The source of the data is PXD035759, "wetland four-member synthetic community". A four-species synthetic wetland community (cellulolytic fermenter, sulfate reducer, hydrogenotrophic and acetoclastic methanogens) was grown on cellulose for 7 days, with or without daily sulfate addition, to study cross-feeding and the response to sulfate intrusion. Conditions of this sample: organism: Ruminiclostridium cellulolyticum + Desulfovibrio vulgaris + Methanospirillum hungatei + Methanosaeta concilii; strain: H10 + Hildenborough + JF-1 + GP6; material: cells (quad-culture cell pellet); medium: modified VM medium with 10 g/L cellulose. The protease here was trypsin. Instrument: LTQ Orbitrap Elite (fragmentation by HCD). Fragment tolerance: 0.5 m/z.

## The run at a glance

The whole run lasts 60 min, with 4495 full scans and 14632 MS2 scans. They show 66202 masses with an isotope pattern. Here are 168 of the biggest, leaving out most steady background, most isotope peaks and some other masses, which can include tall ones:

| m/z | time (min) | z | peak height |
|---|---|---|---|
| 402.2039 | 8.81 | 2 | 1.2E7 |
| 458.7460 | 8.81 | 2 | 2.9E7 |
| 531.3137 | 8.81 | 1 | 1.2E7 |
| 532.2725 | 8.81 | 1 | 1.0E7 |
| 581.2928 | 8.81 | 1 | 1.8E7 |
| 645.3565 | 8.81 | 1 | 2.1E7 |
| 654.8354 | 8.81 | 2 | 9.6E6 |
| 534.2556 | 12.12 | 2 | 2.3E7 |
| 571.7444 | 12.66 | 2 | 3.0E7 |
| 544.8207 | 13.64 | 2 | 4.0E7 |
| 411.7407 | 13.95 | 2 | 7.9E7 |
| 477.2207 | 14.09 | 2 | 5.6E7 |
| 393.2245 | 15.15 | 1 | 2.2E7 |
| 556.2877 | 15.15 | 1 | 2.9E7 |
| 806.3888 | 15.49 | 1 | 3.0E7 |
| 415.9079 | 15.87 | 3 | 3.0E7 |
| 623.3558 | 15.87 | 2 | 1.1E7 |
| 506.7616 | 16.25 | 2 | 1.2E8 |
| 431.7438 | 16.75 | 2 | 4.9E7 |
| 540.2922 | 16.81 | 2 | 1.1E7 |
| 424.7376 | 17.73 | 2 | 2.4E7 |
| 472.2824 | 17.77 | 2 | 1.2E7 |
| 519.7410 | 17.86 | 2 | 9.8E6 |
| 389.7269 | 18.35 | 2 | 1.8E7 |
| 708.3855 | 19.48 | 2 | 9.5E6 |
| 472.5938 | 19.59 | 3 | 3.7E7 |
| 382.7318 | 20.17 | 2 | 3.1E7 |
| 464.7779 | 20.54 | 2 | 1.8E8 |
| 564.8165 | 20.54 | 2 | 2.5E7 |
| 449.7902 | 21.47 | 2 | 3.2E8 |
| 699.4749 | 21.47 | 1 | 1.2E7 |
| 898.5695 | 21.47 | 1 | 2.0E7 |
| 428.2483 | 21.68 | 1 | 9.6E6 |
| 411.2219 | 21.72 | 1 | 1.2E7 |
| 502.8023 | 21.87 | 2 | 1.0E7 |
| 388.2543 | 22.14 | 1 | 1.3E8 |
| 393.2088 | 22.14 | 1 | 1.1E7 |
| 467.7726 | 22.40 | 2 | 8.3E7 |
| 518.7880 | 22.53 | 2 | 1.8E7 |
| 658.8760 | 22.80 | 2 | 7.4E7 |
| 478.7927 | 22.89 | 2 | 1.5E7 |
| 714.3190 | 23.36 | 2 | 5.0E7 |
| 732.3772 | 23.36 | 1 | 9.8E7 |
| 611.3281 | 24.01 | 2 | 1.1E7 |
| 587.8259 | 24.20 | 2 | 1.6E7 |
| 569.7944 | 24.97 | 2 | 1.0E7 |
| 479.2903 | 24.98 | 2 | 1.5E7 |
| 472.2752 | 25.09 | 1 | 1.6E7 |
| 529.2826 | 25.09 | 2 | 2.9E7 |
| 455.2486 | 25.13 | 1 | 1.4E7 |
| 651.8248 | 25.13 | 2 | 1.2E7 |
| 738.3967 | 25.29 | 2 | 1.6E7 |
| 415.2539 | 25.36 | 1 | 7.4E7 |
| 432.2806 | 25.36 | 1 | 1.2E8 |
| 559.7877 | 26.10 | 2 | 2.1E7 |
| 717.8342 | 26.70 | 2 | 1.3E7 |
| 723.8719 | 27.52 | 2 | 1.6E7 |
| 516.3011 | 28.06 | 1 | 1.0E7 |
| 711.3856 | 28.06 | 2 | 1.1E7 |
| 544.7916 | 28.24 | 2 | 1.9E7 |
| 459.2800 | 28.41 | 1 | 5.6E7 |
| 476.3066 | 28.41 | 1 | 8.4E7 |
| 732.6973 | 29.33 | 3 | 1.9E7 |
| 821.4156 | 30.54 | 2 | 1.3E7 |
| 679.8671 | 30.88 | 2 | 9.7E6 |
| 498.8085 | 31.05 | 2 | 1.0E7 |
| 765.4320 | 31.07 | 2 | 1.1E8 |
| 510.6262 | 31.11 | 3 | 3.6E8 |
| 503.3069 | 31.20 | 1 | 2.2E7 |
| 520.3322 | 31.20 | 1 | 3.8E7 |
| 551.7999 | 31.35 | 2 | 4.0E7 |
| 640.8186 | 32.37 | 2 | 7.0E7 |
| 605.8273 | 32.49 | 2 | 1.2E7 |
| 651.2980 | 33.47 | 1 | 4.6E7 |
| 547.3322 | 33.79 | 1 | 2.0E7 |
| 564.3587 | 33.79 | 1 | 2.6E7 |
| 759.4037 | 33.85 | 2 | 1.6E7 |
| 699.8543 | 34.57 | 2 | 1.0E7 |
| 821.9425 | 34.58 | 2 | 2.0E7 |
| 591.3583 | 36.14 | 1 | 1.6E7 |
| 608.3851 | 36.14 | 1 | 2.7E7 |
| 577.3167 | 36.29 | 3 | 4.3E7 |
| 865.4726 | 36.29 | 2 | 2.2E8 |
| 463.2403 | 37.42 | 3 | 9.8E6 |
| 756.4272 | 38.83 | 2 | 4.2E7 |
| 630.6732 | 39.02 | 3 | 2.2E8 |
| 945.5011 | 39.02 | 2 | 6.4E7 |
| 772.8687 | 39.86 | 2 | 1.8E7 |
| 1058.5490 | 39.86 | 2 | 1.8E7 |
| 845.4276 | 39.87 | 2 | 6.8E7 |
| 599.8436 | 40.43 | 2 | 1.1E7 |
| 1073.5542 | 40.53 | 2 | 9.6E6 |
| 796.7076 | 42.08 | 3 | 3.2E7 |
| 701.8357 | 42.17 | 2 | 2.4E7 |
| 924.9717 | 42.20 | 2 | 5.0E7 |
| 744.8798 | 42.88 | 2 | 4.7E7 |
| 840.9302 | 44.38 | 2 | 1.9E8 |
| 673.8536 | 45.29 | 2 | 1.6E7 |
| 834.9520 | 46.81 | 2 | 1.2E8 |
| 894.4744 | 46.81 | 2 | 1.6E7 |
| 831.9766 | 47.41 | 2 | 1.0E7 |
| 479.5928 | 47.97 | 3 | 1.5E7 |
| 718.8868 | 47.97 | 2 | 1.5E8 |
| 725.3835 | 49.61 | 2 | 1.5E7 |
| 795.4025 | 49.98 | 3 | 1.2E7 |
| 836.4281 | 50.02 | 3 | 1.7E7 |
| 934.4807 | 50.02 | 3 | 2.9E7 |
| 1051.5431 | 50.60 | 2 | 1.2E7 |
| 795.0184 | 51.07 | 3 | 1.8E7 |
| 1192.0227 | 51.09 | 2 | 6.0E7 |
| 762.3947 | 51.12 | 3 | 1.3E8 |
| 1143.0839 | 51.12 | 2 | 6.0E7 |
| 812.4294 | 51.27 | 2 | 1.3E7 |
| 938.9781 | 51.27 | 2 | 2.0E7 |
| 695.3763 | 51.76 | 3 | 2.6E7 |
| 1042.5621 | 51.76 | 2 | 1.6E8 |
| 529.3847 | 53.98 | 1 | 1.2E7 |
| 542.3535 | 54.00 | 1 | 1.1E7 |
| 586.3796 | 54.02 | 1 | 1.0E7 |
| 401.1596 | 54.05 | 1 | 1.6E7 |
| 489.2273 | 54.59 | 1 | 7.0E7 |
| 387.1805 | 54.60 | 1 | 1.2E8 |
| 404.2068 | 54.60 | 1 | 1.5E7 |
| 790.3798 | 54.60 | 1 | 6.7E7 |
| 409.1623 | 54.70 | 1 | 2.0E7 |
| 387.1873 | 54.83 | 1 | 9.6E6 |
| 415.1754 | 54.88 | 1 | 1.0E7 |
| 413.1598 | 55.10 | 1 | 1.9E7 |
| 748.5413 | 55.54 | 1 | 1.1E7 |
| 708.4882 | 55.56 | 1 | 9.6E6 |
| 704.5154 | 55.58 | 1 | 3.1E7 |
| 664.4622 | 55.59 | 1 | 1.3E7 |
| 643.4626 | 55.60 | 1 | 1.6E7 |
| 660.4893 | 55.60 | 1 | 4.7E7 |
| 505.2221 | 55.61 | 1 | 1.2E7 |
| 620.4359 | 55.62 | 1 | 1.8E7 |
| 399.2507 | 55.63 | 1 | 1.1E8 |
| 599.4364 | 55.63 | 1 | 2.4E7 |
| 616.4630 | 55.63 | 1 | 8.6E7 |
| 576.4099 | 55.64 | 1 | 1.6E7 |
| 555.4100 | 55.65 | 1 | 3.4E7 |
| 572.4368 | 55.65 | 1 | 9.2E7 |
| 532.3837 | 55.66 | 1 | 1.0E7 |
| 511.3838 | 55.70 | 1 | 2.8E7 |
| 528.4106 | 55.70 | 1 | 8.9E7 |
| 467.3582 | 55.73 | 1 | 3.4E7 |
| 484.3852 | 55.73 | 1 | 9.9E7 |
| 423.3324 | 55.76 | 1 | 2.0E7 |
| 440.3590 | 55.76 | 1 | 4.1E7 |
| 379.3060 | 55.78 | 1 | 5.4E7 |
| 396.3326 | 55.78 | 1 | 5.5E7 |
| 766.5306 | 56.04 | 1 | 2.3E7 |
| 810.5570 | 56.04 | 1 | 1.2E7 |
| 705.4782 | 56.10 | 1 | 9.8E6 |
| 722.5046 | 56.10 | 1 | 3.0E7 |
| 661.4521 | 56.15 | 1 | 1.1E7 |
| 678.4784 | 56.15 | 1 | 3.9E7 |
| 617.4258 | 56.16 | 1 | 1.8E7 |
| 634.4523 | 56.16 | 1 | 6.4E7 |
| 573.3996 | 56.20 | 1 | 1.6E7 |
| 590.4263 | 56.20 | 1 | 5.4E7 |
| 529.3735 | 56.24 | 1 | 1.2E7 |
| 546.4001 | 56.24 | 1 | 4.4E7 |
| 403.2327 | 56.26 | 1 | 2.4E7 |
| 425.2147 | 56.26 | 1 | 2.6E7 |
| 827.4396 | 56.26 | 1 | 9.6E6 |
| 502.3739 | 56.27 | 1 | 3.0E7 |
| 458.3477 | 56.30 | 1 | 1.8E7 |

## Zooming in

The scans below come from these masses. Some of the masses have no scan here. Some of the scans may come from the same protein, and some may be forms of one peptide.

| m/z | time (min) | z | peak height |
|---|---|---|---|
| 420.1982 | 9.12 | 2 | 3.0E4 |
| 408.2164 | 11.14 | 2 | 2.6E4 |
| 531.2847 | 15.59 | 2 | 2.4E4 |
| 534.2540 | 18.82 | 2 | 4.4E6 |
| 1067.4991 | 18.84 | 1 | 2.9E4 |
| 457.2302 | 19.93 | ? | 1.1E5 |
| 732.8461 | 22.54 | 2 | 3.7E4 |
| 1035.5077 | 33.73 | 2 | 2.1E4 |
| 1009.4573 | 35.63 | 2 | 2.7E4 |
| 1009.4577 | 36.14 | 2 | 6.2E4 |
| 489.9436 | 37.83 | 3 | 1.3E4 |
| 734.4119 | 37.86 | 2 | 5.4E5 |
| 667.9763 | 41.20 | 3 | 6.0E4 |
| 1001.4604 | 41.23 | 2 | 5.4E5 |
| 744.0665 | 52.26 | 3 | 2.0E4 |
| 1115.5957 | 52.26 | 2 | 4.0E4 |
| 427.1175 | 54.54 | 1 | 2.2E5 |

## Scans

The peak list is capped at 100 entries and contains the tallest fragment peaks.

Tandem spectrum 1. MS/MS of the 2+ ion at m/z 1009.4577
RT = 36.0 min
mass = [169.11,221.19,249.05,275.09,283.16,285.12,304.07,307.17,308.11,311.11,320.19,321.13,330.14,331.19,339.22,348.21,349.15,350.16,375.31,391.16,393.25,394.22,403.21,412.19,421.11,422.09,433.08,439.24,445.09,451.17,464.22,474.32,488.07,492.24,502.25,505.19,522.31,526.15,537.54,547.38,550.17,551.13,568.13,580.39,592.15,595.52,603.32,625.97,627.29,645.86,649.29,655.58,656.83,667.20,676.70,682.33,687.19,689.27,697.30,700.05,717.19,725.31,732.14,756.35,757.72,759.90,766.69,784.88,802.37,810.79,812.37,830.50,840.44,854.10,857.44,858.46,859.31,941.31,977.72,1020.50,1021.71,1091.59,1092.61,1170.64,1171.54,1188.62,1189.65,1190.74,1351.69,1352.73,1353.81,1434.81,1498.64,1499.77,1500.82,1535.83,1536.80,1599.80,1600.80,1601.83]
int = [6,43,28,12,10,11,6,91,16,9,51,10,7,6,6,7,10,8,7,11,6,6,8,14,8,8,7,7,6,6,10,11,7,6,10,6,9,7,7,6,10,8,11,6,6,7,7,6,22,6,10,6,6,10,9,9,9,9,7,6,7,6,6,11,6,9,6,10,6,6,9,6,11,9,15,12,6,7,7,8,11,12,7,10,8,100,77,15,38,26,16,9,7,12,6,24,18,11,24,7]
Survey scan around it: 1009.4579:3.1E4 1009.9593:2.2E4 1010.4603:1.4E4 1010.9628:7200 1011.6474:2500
Identified fragments:
349.15  y3 +TTK
464.22  y4 +D
627.29  y5 +Y
756.35  y6 +E
857.44  y7 +T
1020.50  y8 +Y
1091.59  y9 +A
1188.62  y10 +P
1351.69  y11 +Y
1498.64  y12 +M[Oxidation]
1599.80  y13 +T
221.19  b2 +YG
320.19  b3 +V
830.50  b7
840.44  y7-NH3
1170.64  y10-H2O
502.25  b5-H2O
649.29  b6-H2O
812.37  b7-H2O
802.37  a7
1092.61  y9 13C
1189.65  y10 13C
1352.73  y11 13C
Interpretation: YGVVTM[Oxidation]YPAYTEYDTTK
ID confidence: secure, 99%

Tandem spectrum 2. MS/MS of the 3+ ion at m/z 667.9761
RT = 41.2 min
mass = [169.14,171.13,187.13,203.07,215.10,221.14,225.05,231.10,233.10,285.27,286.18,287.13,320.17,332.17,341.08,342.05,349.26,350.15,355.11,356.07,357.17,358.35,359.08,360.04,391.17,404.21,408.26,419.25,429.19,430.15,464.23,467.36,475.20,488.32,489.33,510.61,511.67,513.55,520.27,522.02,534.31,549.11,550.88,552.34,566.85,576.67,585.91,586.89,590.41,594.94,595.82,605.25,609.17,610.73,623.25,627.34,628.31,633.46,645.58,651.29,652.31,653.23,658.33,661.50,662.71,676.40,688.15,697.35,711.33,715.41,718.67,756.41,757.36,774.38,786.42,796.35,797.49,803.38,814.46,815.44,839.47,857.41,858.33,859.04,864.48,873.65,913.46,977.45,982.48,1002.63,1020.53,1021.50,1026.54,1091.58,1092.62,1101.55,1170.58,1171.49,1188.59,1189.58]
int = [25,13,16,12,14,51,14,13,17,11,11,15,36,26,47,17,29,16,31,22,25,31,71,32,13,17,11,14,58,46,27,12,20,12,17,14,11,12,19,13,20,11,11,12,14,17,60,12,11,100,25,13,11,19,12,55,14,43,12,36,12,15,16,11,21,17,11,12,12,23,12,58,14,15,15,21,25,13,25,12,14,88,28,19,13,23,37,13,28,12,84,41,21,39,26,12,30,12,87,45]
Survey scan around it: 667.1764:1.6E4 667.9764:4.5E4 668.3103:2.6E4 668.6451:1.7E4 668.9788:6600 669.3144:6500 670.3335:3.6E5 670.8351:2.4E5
Against scan 1, the neutral mass is about 15.99 Da lighter. Recurring here: that scan's y3, y4, y5, y6, y7, y8, y9 and y10. Moved by the same mass: that scan's b7 to 814.46.
Identified fragments:
349.26  y3 +TTK
464.23  y4 +D
627.34  y5 +Y
756.41  y6 +E
857.41  y7 +T
1020.53  y8 +Y
1091.58  y9 +A
1188.59  y10 +P
594.94  y10++
676.40  y11++ +Y
221.14  b2 +YG
320.17  b3 +V
419.25  b4 +V
520.27  b5 +T
651.29  b6 +M
814.46  b7 +Y
982.48  b9 +PA
839.47  y7-H2O
786.42  a7
628.31  y5 13C
652.31  b6 13C
757.36  y6 13C
815.44  b7 13C
858.33  y7 13C
1021.50  y8 13C
1092.62  y9 13C
1189.58  y10 13C
Interpretation: YGVVTMYPAYTEYDTTK
ID confidence: secure, 99%

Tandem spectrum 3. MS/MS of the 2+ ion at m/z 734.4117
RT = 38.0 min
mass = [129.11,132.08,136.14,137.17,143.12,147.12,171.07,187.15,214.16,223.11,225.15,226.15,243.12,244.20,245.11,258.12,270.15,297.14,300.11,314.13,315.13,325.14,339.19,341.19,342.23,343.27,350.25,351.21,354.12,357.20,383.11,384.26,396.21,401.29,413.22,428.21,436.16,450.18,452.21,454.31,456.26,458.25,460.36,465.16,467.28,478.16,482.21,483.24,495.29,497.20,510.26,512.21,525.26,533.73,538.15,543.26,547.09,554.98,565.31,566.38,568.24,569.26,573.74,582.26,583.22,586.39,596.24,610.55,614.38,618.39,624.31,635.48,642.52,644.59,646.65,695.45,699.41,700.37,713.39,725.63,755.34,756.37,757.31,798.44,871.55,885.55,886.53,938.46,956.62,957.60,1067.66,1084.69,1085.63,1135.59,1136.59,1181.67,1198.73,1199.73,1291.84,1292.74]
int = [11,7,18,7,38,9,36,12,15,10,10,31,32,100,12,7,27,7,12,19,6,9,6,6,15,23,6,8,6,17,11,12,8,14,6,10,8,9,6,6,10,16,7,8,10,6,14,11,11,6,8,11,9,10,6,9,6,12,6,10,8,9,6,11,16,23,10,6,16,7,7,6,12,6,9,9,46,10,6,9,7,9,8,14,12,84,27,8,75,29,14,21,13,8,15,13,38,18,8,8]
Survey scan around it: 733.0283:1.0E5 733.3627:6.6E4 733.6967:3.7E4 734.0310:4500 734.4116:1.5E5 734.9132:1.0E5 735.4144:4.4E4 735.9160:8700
Identified fragments:
147.12  y1 +K
244.20  y2 +P
343.27  y3 +V
458.25  y4 +D
586.39  y5 +Q
699.41  y6 +L
798.44  y7 +V
885.55  y8 +S
956.62  y9 +A
1084.69  y10 +Q
1198.73  y11 +N
171.07  b2 +GL
270.15  b3 +V
384.26  b4 +N
512.21  b5 +Q
583.22  b6 +A
129.11  y1-H2O
226.15  y2-H2O
1181.67  y11-NH3
495.29  b5-NH3
565.31  b6-H2O
566.38  b6-NH3
143.12  a2
725.63  prec-H2O++
700.37  y6 13C
886.53  y8 13C
957.60  y9 13C
1085.63  y10 13C
1199.73  y11 13C
Interpretation: GLVNQASVLQDVPK
ID confidence: secure, 99%

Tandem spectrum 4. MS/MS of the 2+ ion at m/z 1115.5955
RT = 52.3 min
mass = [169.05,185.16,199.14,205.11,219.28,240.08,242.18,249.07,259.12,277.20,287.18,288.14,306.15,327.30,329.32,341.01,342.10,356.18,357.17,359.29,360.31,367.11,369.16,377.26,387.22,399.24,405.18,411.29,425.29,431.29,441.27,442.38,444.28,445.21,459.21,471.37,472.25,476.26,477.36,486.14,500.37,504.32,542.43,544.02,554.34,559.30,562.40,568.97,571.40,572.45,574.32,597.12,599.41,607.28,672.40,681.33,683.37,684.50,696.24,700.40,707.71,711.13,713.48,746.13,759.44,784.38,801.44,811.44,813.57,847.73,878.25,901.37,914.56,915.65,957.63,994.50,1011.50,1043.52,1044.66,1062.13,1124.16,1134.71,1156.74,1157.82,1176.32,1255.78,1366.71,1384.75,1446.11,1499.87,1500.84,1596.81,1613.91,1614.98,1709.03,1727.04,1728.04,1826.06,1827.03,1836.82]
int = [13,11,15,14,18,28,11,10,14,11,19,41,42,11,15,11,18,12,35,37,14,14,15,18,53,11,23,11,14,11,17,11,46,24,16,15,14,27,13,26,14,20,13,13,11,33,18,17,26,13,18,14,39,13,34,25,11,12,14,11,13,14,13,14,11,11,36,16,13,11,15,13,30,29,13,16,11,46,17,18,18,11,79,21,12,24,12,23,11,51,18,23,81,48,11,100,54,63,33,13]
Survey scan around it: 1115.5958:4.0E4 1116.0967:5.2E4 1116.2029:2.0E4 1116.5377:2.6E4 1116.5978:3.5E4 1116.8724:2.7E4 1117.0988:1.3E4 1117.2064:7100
Identified fragments:
357.17  y3 +PIK
444.28  y4 +S
559.30  y5 +D
672.40  y6 +L
801.44  y7 +E
914.56  y8 +L
1043.52  y9 +E
1156.74  y10 +L
1255.78  y11 +V
1384.75  y12 +E
1499.87  y13 +D
1613.91  y14 +N
1727.04  y15 +L
1826.06  y16 +V
205.11  b2 +FG
306.15  b3 +T
405.18  b4 +V
504.32  b5 +V
242.18  y2-H2O
784.38  y7-NH3
1366.71  y12-H2O
1596.81  y14-NH3
288.14  b3-H2O
387.22  b4-H2O
486.14  b5-H2O
599.41  b6-H2O
713.48  b7-H2O
377.26  a4
476.26  a5
1044.66  y9 13C
1157.82  y10 13C
1500.84  y13 13C
1614.98  y14 13C
1728.04  y15 13C
1827.03  y16 13C
Interpretation: FGTVVLNDEVLELELDSPIK
ID confidence: secure, 99%

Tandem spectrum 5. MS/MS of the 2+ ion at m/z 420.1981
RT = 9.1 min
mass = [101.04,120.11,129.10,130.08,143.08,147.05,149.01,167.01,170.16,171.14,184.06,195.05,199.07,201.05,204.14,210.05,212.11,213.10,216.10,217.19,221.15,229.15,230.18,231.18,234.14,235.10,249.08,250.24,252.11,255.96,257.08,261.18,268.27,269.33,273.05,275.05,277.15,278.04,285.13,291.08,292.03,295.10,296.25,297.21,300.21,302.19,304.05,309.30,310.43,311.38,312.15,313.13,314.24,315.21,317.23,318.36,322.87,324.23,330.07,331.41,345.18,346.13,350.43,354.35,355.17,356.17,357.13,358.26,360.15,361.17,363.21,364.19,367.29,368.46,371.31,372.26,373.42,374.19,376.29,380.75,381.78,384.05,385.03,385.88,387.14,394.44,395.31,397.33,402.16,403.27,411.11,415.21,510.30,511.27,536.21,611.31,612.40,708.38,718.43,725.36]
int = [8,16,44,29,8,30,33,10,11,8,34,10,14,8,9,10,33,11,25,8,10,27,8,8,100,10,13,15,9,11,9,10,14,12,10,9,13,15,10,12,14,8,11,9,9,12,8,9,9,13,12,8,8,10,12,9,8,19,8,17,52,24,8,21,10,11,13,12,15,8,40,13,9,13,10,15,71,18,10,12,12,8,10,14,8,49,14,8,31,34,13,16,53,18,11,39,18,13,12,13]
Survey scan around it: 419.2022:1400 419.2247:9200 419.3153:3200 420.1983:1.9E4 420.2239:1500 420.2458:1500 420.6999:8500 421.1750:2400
Identified fragments:
147.05  y1 +K
234.14  y2 +S
363.21  y3 +E
510.30  y4 +F
611.31  y5 +T
725.36  y6 +N
229.15  b2 +NN
330.07  b3 +T
129.10  y1-H2O
216.10  y2-H2O
708.38  y6-NH3
212.11  b2-NH3
201.05  a2
302.19  a3
411.11  prec-H2O++
120.11  imm. F
364.19  y3 13C
511.27  y4 13C
612.40  y5 13C
Interpretation: NNTFESK
ID confidence: secure, 99%

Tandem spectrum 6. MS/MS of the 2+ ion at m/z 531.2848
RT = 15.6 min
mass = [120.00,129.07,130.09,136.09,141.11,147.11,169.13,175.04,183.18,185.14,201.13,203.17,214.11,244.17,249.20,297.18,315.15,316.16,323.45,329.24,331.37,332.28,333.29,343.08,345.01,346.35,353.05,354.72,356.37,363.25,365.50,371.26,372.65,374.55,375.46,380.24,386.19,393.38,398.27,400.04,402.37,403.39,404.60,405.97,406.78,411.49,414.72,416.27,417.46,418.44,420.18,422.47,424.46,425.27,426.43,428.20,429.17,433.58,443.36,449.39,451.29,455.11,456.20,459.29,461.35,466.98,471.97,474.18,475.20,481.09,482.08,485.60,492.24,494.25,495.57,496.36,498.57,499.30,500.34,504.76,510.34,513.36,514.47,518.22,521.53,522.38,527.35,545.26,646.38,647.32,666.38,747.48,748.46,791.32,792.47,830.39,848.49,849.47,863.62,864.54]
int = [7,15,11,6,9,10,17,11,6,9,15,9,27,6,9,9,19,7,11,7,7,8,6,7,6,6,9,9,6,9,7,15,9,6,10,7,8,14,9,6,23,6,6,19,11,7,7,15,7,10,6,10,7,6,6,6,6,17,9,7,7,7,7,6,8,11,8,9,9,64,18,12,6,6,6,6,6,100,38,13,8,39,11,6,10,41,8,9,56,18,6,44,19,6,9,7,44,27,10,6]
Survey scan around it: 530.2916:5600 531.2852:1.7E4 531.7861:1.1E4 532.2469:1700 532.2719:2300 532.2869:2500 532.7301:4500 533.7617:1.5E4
Identified fragments:
147.11  y1 +K
402.37  y4 +PGT
499.30  y5 +P
646.38  y6 +F
747.48  y7 +T
848.49  y8 +T
214.11  b3 +GGV
315.15  b4 +T
416.27  b5 +T
830.39  y8-H2O
297.18  b4-H2O
398.27  b5-H2O
545.26  b6-H2O
522.38  prec-H2O++
403.39  y4 13C
500.34  y5 13C
647.32  y6 13C
748.46  y7 13C
849.47  y8 13C
Interpretation: GGVTTFPPGTK
ID confidence: secure, 99%

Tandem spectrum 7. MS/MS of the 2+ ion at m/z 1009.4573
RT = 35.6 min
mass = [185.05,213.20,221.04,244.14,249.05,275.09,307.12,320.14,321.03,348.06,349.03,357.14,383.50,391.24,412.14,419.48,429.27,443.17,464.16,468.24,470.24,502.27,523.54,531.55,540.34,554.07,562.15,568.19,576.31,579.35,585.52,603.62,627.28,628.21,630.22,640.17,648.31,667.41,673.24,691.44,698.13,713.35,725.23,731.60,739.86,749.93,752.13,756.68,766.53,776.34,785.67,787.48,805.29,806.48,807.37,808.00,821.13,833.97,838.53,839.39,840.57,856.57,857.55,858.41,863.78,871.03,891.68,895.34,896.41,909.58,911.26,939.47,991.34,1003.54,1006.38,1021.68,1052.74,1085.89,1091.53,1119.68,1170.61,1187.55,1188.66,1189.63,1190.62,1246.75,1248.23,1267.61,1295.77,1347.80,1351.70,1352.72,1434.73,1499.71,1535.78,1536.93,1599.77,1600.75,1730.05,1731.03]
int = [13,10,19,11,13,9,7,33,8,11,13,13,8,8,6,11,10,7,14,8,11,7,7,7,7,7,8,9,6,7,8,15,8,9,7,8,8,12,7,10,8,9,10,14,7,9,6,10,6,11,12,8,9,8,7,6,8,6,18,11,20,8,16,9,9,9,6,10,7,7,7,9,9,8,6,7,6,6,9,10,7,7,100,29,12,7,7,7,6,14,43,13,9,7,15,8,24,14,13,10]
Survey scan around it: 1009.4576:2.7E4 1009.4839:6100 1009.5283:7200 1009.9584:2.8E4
The same precursor as scan 1 and at about the same time. The peaks in common include that scan's b3, y4, y5, y7, y9, y10, y11 and y13.
Identified fragments:
464.16  y4
627.28  y5 +Y
857.55  y7 +TE
1091.53  y9 +AY
1188.66  y10 +P
1351.70  y11 +Y
749.93  y12++ +M[Oxidation]
1599.77  y13 +T
221.04  b2 +YG
320.14  b3 +V
419.48  b4 +V
667.41  b6 +TM[Oxidation]
1003.54  y8-NH3
1170.61  y10-H2O
502.27  b5-H2O
909.58  b8-H2O
391.24  a4
858.41  y7 13C
1189.63  y10 13C
1352.72  y11 13C
1600.75  y13 13C
Interpretation: YGVVTM[Oxidation]YPAYTEYDTTK
ID confidence: secure, 99%

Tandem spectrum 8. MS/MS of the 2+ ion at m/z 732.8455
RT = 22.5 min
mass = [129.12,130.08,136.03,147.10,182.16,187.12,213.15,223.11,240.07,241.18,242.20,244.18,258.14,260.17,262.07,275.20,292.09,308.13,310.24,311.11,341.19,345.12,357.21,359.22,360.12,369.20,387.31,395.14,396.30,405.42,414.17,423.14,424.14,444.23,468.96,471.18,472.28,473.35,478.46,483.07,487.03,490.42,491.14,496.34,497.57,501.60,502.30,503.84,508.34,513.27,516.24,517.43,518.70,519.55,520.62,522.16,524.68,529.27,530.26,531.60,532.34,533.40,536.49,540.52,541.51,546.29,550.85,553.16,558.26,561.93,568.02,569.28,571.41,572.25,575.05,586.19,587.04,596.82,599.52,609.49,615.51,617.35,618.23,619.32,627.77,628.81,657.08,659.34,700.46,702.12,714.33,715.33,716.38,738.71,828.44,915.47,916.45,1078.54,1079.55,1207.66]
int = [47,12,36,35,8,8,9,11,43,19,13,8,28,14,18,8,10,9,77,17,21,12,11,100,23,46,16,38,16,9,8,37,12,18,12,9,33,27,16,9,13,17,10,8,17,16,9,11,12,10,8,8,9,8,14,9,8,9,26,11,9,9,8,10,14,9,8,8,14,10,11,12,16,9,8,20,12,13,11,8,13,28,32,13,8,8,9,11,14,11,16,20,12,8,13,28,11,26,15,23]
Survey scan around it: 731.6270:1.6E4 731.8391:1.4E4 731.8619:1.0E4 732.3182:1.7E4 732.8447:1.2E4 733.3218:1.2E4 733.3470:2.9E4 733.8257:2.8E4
Identified fragments:
147.10  y1 +K
262.07  y2 +D
359.22  y3 +P
472.28  y4 +L
571.41  y5 +V
700.46  y6 +E
828.44  y7 +Q
915.47  y8 +S
1078.54  y9 +Y
1207.66  y10 +E
258.14  b2 +EQ
129.12  y1-H2O
244.18  y2-H2O
341.19  y3-H2O
240.07  b2-H2O
369.20  b3-H2O
522.16  a4
136.03  imm. Y
360.12  y3 13C
916.45  y8 13C
1079.55  y9 13C
Interpretation: EQEYSQEVLPDK
ID confidence: secure, 99%

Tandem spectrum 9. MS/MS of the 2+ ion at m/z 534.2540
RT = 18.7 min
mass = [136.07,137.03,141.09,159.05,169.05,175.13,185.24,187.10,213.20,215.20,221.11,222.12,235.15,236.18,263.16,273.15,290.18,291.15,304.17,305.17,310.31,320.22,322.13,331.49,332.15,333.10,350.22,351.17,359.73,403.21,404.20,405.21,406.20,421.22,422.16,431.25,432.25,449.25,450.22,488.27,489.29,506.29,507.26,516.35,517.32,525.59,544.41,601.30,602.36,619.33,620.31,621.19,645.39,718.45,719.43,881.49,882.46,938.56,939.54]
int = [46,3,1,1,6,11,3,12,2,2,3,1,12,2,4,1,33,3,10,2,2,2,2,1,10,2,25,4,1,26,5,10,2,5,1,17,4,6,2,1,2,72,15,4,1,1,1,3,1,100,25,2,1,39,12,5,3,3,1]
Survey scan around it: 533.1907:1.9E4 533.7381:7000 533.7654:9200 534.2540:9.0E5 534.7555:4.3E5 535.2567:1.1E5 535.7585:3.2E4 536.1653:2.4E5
Identified fragments:
175.13  y1 +R
290.18  y2 +D
405.21  y3 +D
506.29  y4 +T
619.33  y5 +I
310.31  y5++
718.45  y6 +V
881.49  y7 +Y
938.56  y8 +G
187.10  b2 +EG
350.22  b3 +Y
449.25  b4 +V
489.29  y4-NH3
601.30  y5-H2O
169.05  b2-H2O
332.15  b3-H2O
431.25  b4-H2O
421.22  a4
136.07  imm. Y
351.17  b3 13C
406.20  y3 13C
432.25  b4-H2O 13C
450.22  b4 13C
507.26  y4 13C
620.31  y5 13C
719.43  y6 13C
882.46  y7 13C
939.54  y8 13C
Interpretation: EGYVITDDR
ID confidence: secure, 99%

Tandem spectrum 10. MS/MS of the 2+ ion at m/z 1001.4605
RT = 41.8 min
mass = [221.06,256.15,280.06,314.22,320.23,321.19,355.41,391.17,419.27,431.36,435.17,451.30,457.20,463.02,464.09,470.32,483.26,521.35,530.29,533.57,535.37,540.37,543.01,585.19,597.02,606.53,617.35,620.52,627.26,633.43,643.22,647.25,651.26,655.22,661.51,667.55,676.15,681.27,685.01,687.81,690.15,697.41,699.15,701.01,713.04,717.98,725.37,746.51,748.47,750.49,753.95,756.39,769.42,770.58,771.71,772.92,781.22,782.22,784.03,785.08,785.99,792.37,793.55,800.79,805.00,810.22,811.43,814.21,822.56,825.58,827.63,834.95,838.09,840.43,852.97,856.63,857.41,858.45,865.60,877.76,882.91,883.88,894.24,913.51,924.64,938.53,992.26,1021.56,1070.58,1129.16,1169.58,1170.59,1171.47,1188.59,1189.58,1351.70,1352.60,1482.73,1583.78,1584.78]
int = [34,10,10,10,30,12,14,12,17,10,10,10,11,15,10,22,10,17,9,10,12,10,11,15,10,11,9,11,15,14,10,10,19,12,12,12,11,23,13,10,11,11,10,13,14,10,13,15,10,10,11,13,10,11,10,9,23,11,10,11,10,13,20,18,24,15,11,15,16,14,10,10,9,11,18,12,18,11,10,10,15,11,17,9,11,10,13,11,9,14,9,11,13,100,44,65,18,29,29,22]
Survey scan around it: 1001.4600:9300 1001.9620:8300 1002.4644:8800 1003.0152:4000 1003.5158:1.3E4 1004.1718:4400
Same neutral mass as scan 2, at another charge. The peaks in common include scan 2's b2, b3, b4, b6, y5, y6, y7 and y10.
Identified fragments:
627.26  y5
756.39  y6 +E
857.41  y7 +T
1188.59  y10 +PAY
1351.70  y11 +Y
1482.73  y12 +M
1583.78  y13 +T
792.37  y13++
221.06  b2 +YG
320.23  b3 +V
419.27  b4 +V
651.26  b6 +TM
840.43  y7-NH3
1170.59  y10-H2O
633.43  b6-H2O
858.45  y7 13C
1189.58  y10 13C
1352.60  y11 13C
1584.78  y13 13C
Interpretation: YGVVTMYPAYTEYDTTK
ID confidence: secure, 99%

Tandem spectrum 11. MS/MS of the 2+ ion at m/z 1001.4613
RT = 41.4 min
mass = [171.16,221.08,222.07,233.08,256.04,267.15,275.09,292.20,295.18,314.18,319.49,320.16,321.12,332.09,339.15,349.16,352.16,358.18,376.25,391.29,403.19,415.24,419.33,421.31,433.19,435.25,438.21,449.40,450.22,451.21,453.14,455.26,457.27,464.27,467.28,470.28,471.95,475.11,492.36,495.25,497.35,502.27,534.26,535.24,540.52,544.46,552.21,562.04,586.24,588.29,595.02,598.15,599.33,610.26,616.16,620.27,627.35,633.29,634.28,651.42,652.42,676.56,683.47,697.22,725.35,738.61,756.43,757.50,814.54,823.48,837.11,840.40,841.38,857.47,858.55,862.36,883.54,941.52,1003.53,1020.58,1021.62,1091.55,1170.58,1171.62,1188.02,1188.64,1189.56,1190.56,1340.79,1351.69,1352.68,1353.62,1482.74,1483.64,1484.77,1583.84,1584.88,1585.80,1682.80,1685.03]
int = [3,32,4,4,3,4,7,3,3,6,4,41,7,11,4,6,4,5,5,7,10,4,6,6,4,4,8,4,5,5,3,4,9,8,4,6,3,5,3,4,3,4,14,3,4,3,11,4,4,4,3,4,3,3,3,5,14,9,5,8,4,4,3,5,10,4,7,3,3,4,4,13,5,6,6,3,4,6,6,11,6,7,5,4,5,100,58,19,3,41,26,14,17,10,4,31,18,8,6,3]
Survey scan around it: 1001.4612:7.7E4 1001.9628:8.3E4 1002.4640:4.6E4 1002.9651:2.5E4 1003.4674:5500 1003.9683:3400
Same neutral mass as scan 2, in a different charge state and at about the same time. Recurring here: that scan's y3, y4, y5, y6, y7, y8, y9 and y10.
Identified fragments:
349.16  y3 +TTK
464.27  y4 +D
627.35  y5 +Y
756.43  y6 +E
857.47  y7 +T
1020.58  y8 +Y
1091.55  y9 +A
1188.64  y10 +P
1351.69  y11 +Y
1482.74  y12 +M
1583.84  y13 +T
1682.80  y14 +V
221.08  b2 +YG
320.16  b3 +V
419.33  b4 +V
651.42  b6 +TM
814.54  b7 +Y
610.26  y5-NH3
840.40  y7-NH3
1003.53  y8-NH3
1170.58  y10-H2O
633.29  b6-H2O
292.20  a3
391.29  a4
492.36  a5
883.54  a8
652.42  b6 13C
757.50  y6 13C
841.38  y7-NH3 13C
1021.62  y8 13C
1189.56  y10 13C
1352.68  y11 13C
1483.64  y12 13C
1584.88  y13 13C
Interpretation: YGVVTMYPAYTEYDTTK
ID confidence: secure, 99%

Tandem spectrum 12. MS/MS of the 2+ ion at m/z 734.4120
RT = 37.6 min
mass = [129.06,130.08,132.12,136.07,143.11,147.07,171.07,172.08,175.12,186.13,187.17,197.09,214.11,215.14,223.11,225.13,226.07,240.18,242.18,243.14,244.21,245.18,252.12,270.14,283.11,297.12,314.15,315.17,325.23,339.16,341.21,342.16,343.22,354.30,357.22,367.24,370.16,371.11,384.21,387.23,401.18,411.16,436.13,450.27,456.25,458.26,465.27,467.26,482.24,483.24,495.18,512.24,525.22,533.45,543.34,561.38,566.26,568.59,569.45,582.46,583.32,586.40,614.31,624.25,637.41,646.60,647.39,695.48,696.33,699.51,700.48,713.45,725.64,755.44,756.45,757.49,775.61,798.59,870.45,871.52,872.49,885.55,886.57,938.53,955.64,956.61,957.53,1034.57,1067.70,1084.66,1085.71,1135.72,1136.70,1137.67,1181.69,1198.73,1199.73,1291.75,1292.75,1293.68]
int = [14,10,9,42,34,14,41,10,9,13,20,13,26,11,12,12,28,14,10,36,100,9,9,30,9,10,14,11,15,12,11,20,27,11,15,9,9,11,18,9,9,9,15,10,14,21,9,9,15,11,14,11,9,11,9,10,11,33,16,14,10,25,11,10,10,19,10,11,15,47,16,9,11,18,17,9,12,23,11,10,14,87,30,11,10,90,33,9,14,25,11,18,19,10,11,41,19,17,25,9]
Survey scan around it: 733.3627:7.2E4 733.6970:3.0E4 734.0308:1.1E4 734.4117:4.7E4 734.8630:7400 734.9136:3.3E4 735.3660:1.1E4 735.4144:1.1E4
Same precursor as scan 3 and at about the same time. Shared peaks include scan 3's y4, y5, y6, y7, y8, y9, y10 and y11.
Identified fragments:
147.07  y1 +K
244.21  y2 +P
343.22  y3 +V
458.26  y4 +D
586.40  y5 +Q
699.51  y6 +L
798.59  y7 +V
885.55  y8 +S
956.61  y9 +A
1084.66  y10 +Q
1198.73  y11 +N
171.07  b2 +GL
270.14  b3 +V
384.21  b4 +N
512.24  b5 +Q
583.32  b6 +A
325.23  y3-H2O
1181.69  y11-NH3
252.12  b3-H2O
367.24  b4-NH3
566.26  b6-NH3
143.11  a2
242.18  a3
725.64  prec-H2O++
700.48  y6 13C
886.57  y8 13C
957.53  y9 13C
1085.71  y10 13C
1199.73  y11 13C
Interpretation: GLVNQASVLQDVPK
ID confidence: secure, 99%

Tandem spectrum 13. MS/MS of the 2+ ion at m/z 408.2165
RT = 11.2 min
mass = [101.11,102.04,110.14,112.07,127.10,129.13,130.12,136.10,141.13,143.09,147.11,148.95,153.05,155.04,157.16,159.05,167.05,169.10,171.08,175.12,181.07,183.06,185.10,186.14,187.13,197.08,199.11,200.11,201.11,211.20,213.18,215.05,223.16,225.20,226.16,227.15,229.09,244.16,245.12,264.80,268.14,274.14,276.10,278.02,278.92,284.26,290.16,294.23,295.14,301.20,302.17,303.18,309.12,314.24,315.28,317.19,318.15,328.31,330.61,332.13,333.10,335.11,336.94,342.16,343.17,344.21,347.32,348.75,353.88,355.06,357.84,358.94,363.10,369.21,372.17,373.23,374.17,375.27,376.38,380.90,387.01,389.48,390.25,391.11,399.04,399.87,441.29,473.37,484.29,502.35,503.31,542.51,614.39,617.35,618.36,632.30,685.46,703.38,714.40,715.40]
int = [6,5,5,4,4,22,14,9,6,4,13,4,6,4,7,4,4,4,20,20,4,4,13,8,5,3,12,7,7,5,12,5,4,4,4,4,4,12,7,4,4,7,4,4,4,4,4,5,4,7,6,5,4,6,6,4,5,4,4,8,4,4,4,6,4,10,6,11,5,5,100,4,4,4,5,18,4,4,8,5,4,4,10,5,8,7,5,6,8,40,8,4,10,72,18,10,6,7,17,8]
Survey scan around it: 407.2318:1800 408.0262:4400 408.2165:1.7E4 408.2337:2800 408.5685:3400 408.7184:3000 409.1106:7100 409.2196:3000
Identified fragments:
175.12  y1 +R
274.14  y2 +V
373.23  y3 +V
502.35  y4 +E
617.35  y5 +D
714.40  y6 +P
357.84  y6++
199.11  b2 +TP
314.24  b3 +D
157.16  y1-H2O
484.29  y4-H2O
181.07  b2-H2O
171.08  a2
374.17  y3 13C
503.31  y4 13C
618.36  y5 13C
715.40  y6 13C
Interpretation: TPDEVVR
ID confidence: secure, 99%

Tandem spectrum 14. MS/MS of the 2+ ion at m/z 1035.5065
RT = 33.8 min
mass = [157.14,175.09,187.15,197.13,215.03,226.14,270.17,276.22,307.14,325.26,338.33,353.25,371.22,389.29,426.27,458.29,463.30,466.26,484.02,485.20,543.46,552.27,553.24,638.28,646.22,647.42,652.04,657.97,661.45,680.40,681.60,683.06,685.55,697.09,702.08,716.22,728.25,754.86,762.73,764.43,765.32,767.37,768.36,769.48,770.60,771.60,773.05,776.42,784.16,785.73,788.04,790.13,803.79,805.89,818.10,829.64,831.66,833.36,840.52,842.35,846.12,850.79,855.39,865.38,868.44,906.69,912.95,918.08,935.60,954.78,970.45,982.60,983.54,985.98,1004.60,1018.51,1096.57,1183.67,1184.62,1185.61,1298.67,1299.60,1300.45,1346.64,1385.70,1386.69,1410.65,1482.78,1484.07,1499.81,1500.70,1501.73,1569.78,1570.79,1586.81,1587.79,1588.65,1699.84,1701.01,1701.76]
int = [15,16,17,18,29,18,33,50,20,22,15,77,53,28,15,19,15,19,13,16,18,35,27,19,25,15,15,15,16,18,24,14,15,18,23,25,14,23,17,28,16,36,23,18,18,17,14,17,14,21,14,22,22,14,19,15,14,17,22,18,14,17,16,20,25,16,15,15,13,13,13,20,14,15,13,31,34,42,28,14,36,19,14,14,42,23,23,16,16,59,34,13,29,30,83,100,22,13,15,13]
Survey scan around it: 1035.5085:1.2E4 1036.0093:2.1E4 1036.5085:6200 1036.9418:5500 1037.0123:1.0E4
Identified fragments:
175.09  y1 +R
276.22  y2 +T
389.29  y3 +I
552.27  y4 +Y
680.40  y5 +Q
767.37  y6 +S
868.44  y7 +T
982.60  y8 +N
1096.57  y9 +N
1183.67  y10 +S
1298.67  y11 +D
1385.70  y12 +S
1499.81  y13 +N
1586.81  y14 +S
1699.84  y15 +L
157.14  b2 +GV
270.17  b3 +L
371.22  b4 +T
685.55  b7 +LSN
353.25  b4-H2O
466.26  b5-H2O
543.46  a6
768.36  y6 13C
983.54  y8 13C
1299.60  y11 13C
1386.69  y12 13C
1500.70  y13 13C
1587.79  y14 13C
1701.01  y15 13C
Interpretation: GVLTLSNSDSNNTSQYITR
ID confidence: secure, 99%

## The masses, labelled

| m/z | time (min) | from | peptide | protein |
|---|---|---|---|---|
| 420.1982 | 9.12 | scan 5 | NNTFESK | Thioredoxin reductase (B8I2Y7) |
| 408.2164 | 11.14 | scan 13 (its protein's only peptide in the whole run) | TPDEVVR | leuA (rests on one peptide) |
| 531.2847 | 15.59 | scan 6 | GGVTTFPPGTK | Glycosyltransferase 36 (B8I1W7) |
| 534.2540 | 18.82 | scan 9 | EGYVITDDR | Thioredoxin reductase (B8I2Y7) |
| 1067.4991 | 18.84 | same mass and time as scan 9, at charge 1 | EGYVITDDR | Thioredoxin reductase (B8I2Y7) |
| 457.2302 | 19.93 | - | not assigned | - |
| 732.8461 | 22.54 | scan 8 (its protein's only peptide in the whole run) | EQEYSQEVLPDK | Beta-ketoacyl synthase (B8I980) (rests on one peptide) |
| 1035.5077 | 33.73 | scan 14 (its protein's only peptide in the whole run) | GVLTLSNSDSNNTSQYITR | Beta-xylanase (B8I5C0) (rests on one peptide) |
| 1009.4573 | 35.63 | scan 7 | YGVVTM[Oxidation]YPAYTEYDTTK | Glycosyltransferase 36 (B8I1W7) |
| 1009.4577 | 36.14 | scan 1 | YGVVTM[Oxidation]YPAYTEYDTTK | Glycosyltransferase 36 (B8I1W7) |
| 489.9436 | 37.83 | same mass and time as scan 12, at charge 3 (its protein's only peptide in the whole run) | GLVNQASVLQDVPK | MazG family protein (B8I052) (rests on one peptide) |
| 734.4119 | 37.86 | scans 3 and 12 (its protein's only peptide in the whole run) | GLVNQASVLQDVPK | MazG family protein (B8I052) (rests on one peptide) |
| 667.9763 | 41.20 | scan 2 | YGVVTMYPAYTEYDTTK | Glycosyltransferase 36 (B8I1W7) |
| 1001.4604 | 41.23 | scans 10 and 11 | YGVVTMYPAYTEYDTTK | Glycosyltransferase 36 (B8I1W7) |
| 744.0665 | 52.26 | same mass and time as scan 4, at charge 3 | FGTVVLNDEVLELELDSPIK | Thioredoxin reductase (B8I2Y7) |
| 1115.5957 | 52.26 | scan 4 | FGTVVLNDEVLELELDSPIK | Thioredoxin reductase (B8I2Y7) |
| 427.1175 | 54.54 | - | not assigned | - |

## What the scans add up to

- Scans 1, 2, 6, 7, 10 and 11: 2 peptides of Glycosyltransferase 36 (Ccel_1439, B8I1W7). These scans cover residues 593-620 of its 784 residues.
- Scans 4, 5 and 9: 3 peptides of Thioredoxin reductase (Ccel_1779, B8I2Y7). These scans cover residues 71-90, 96-102 and 252-260 of its 308 residues.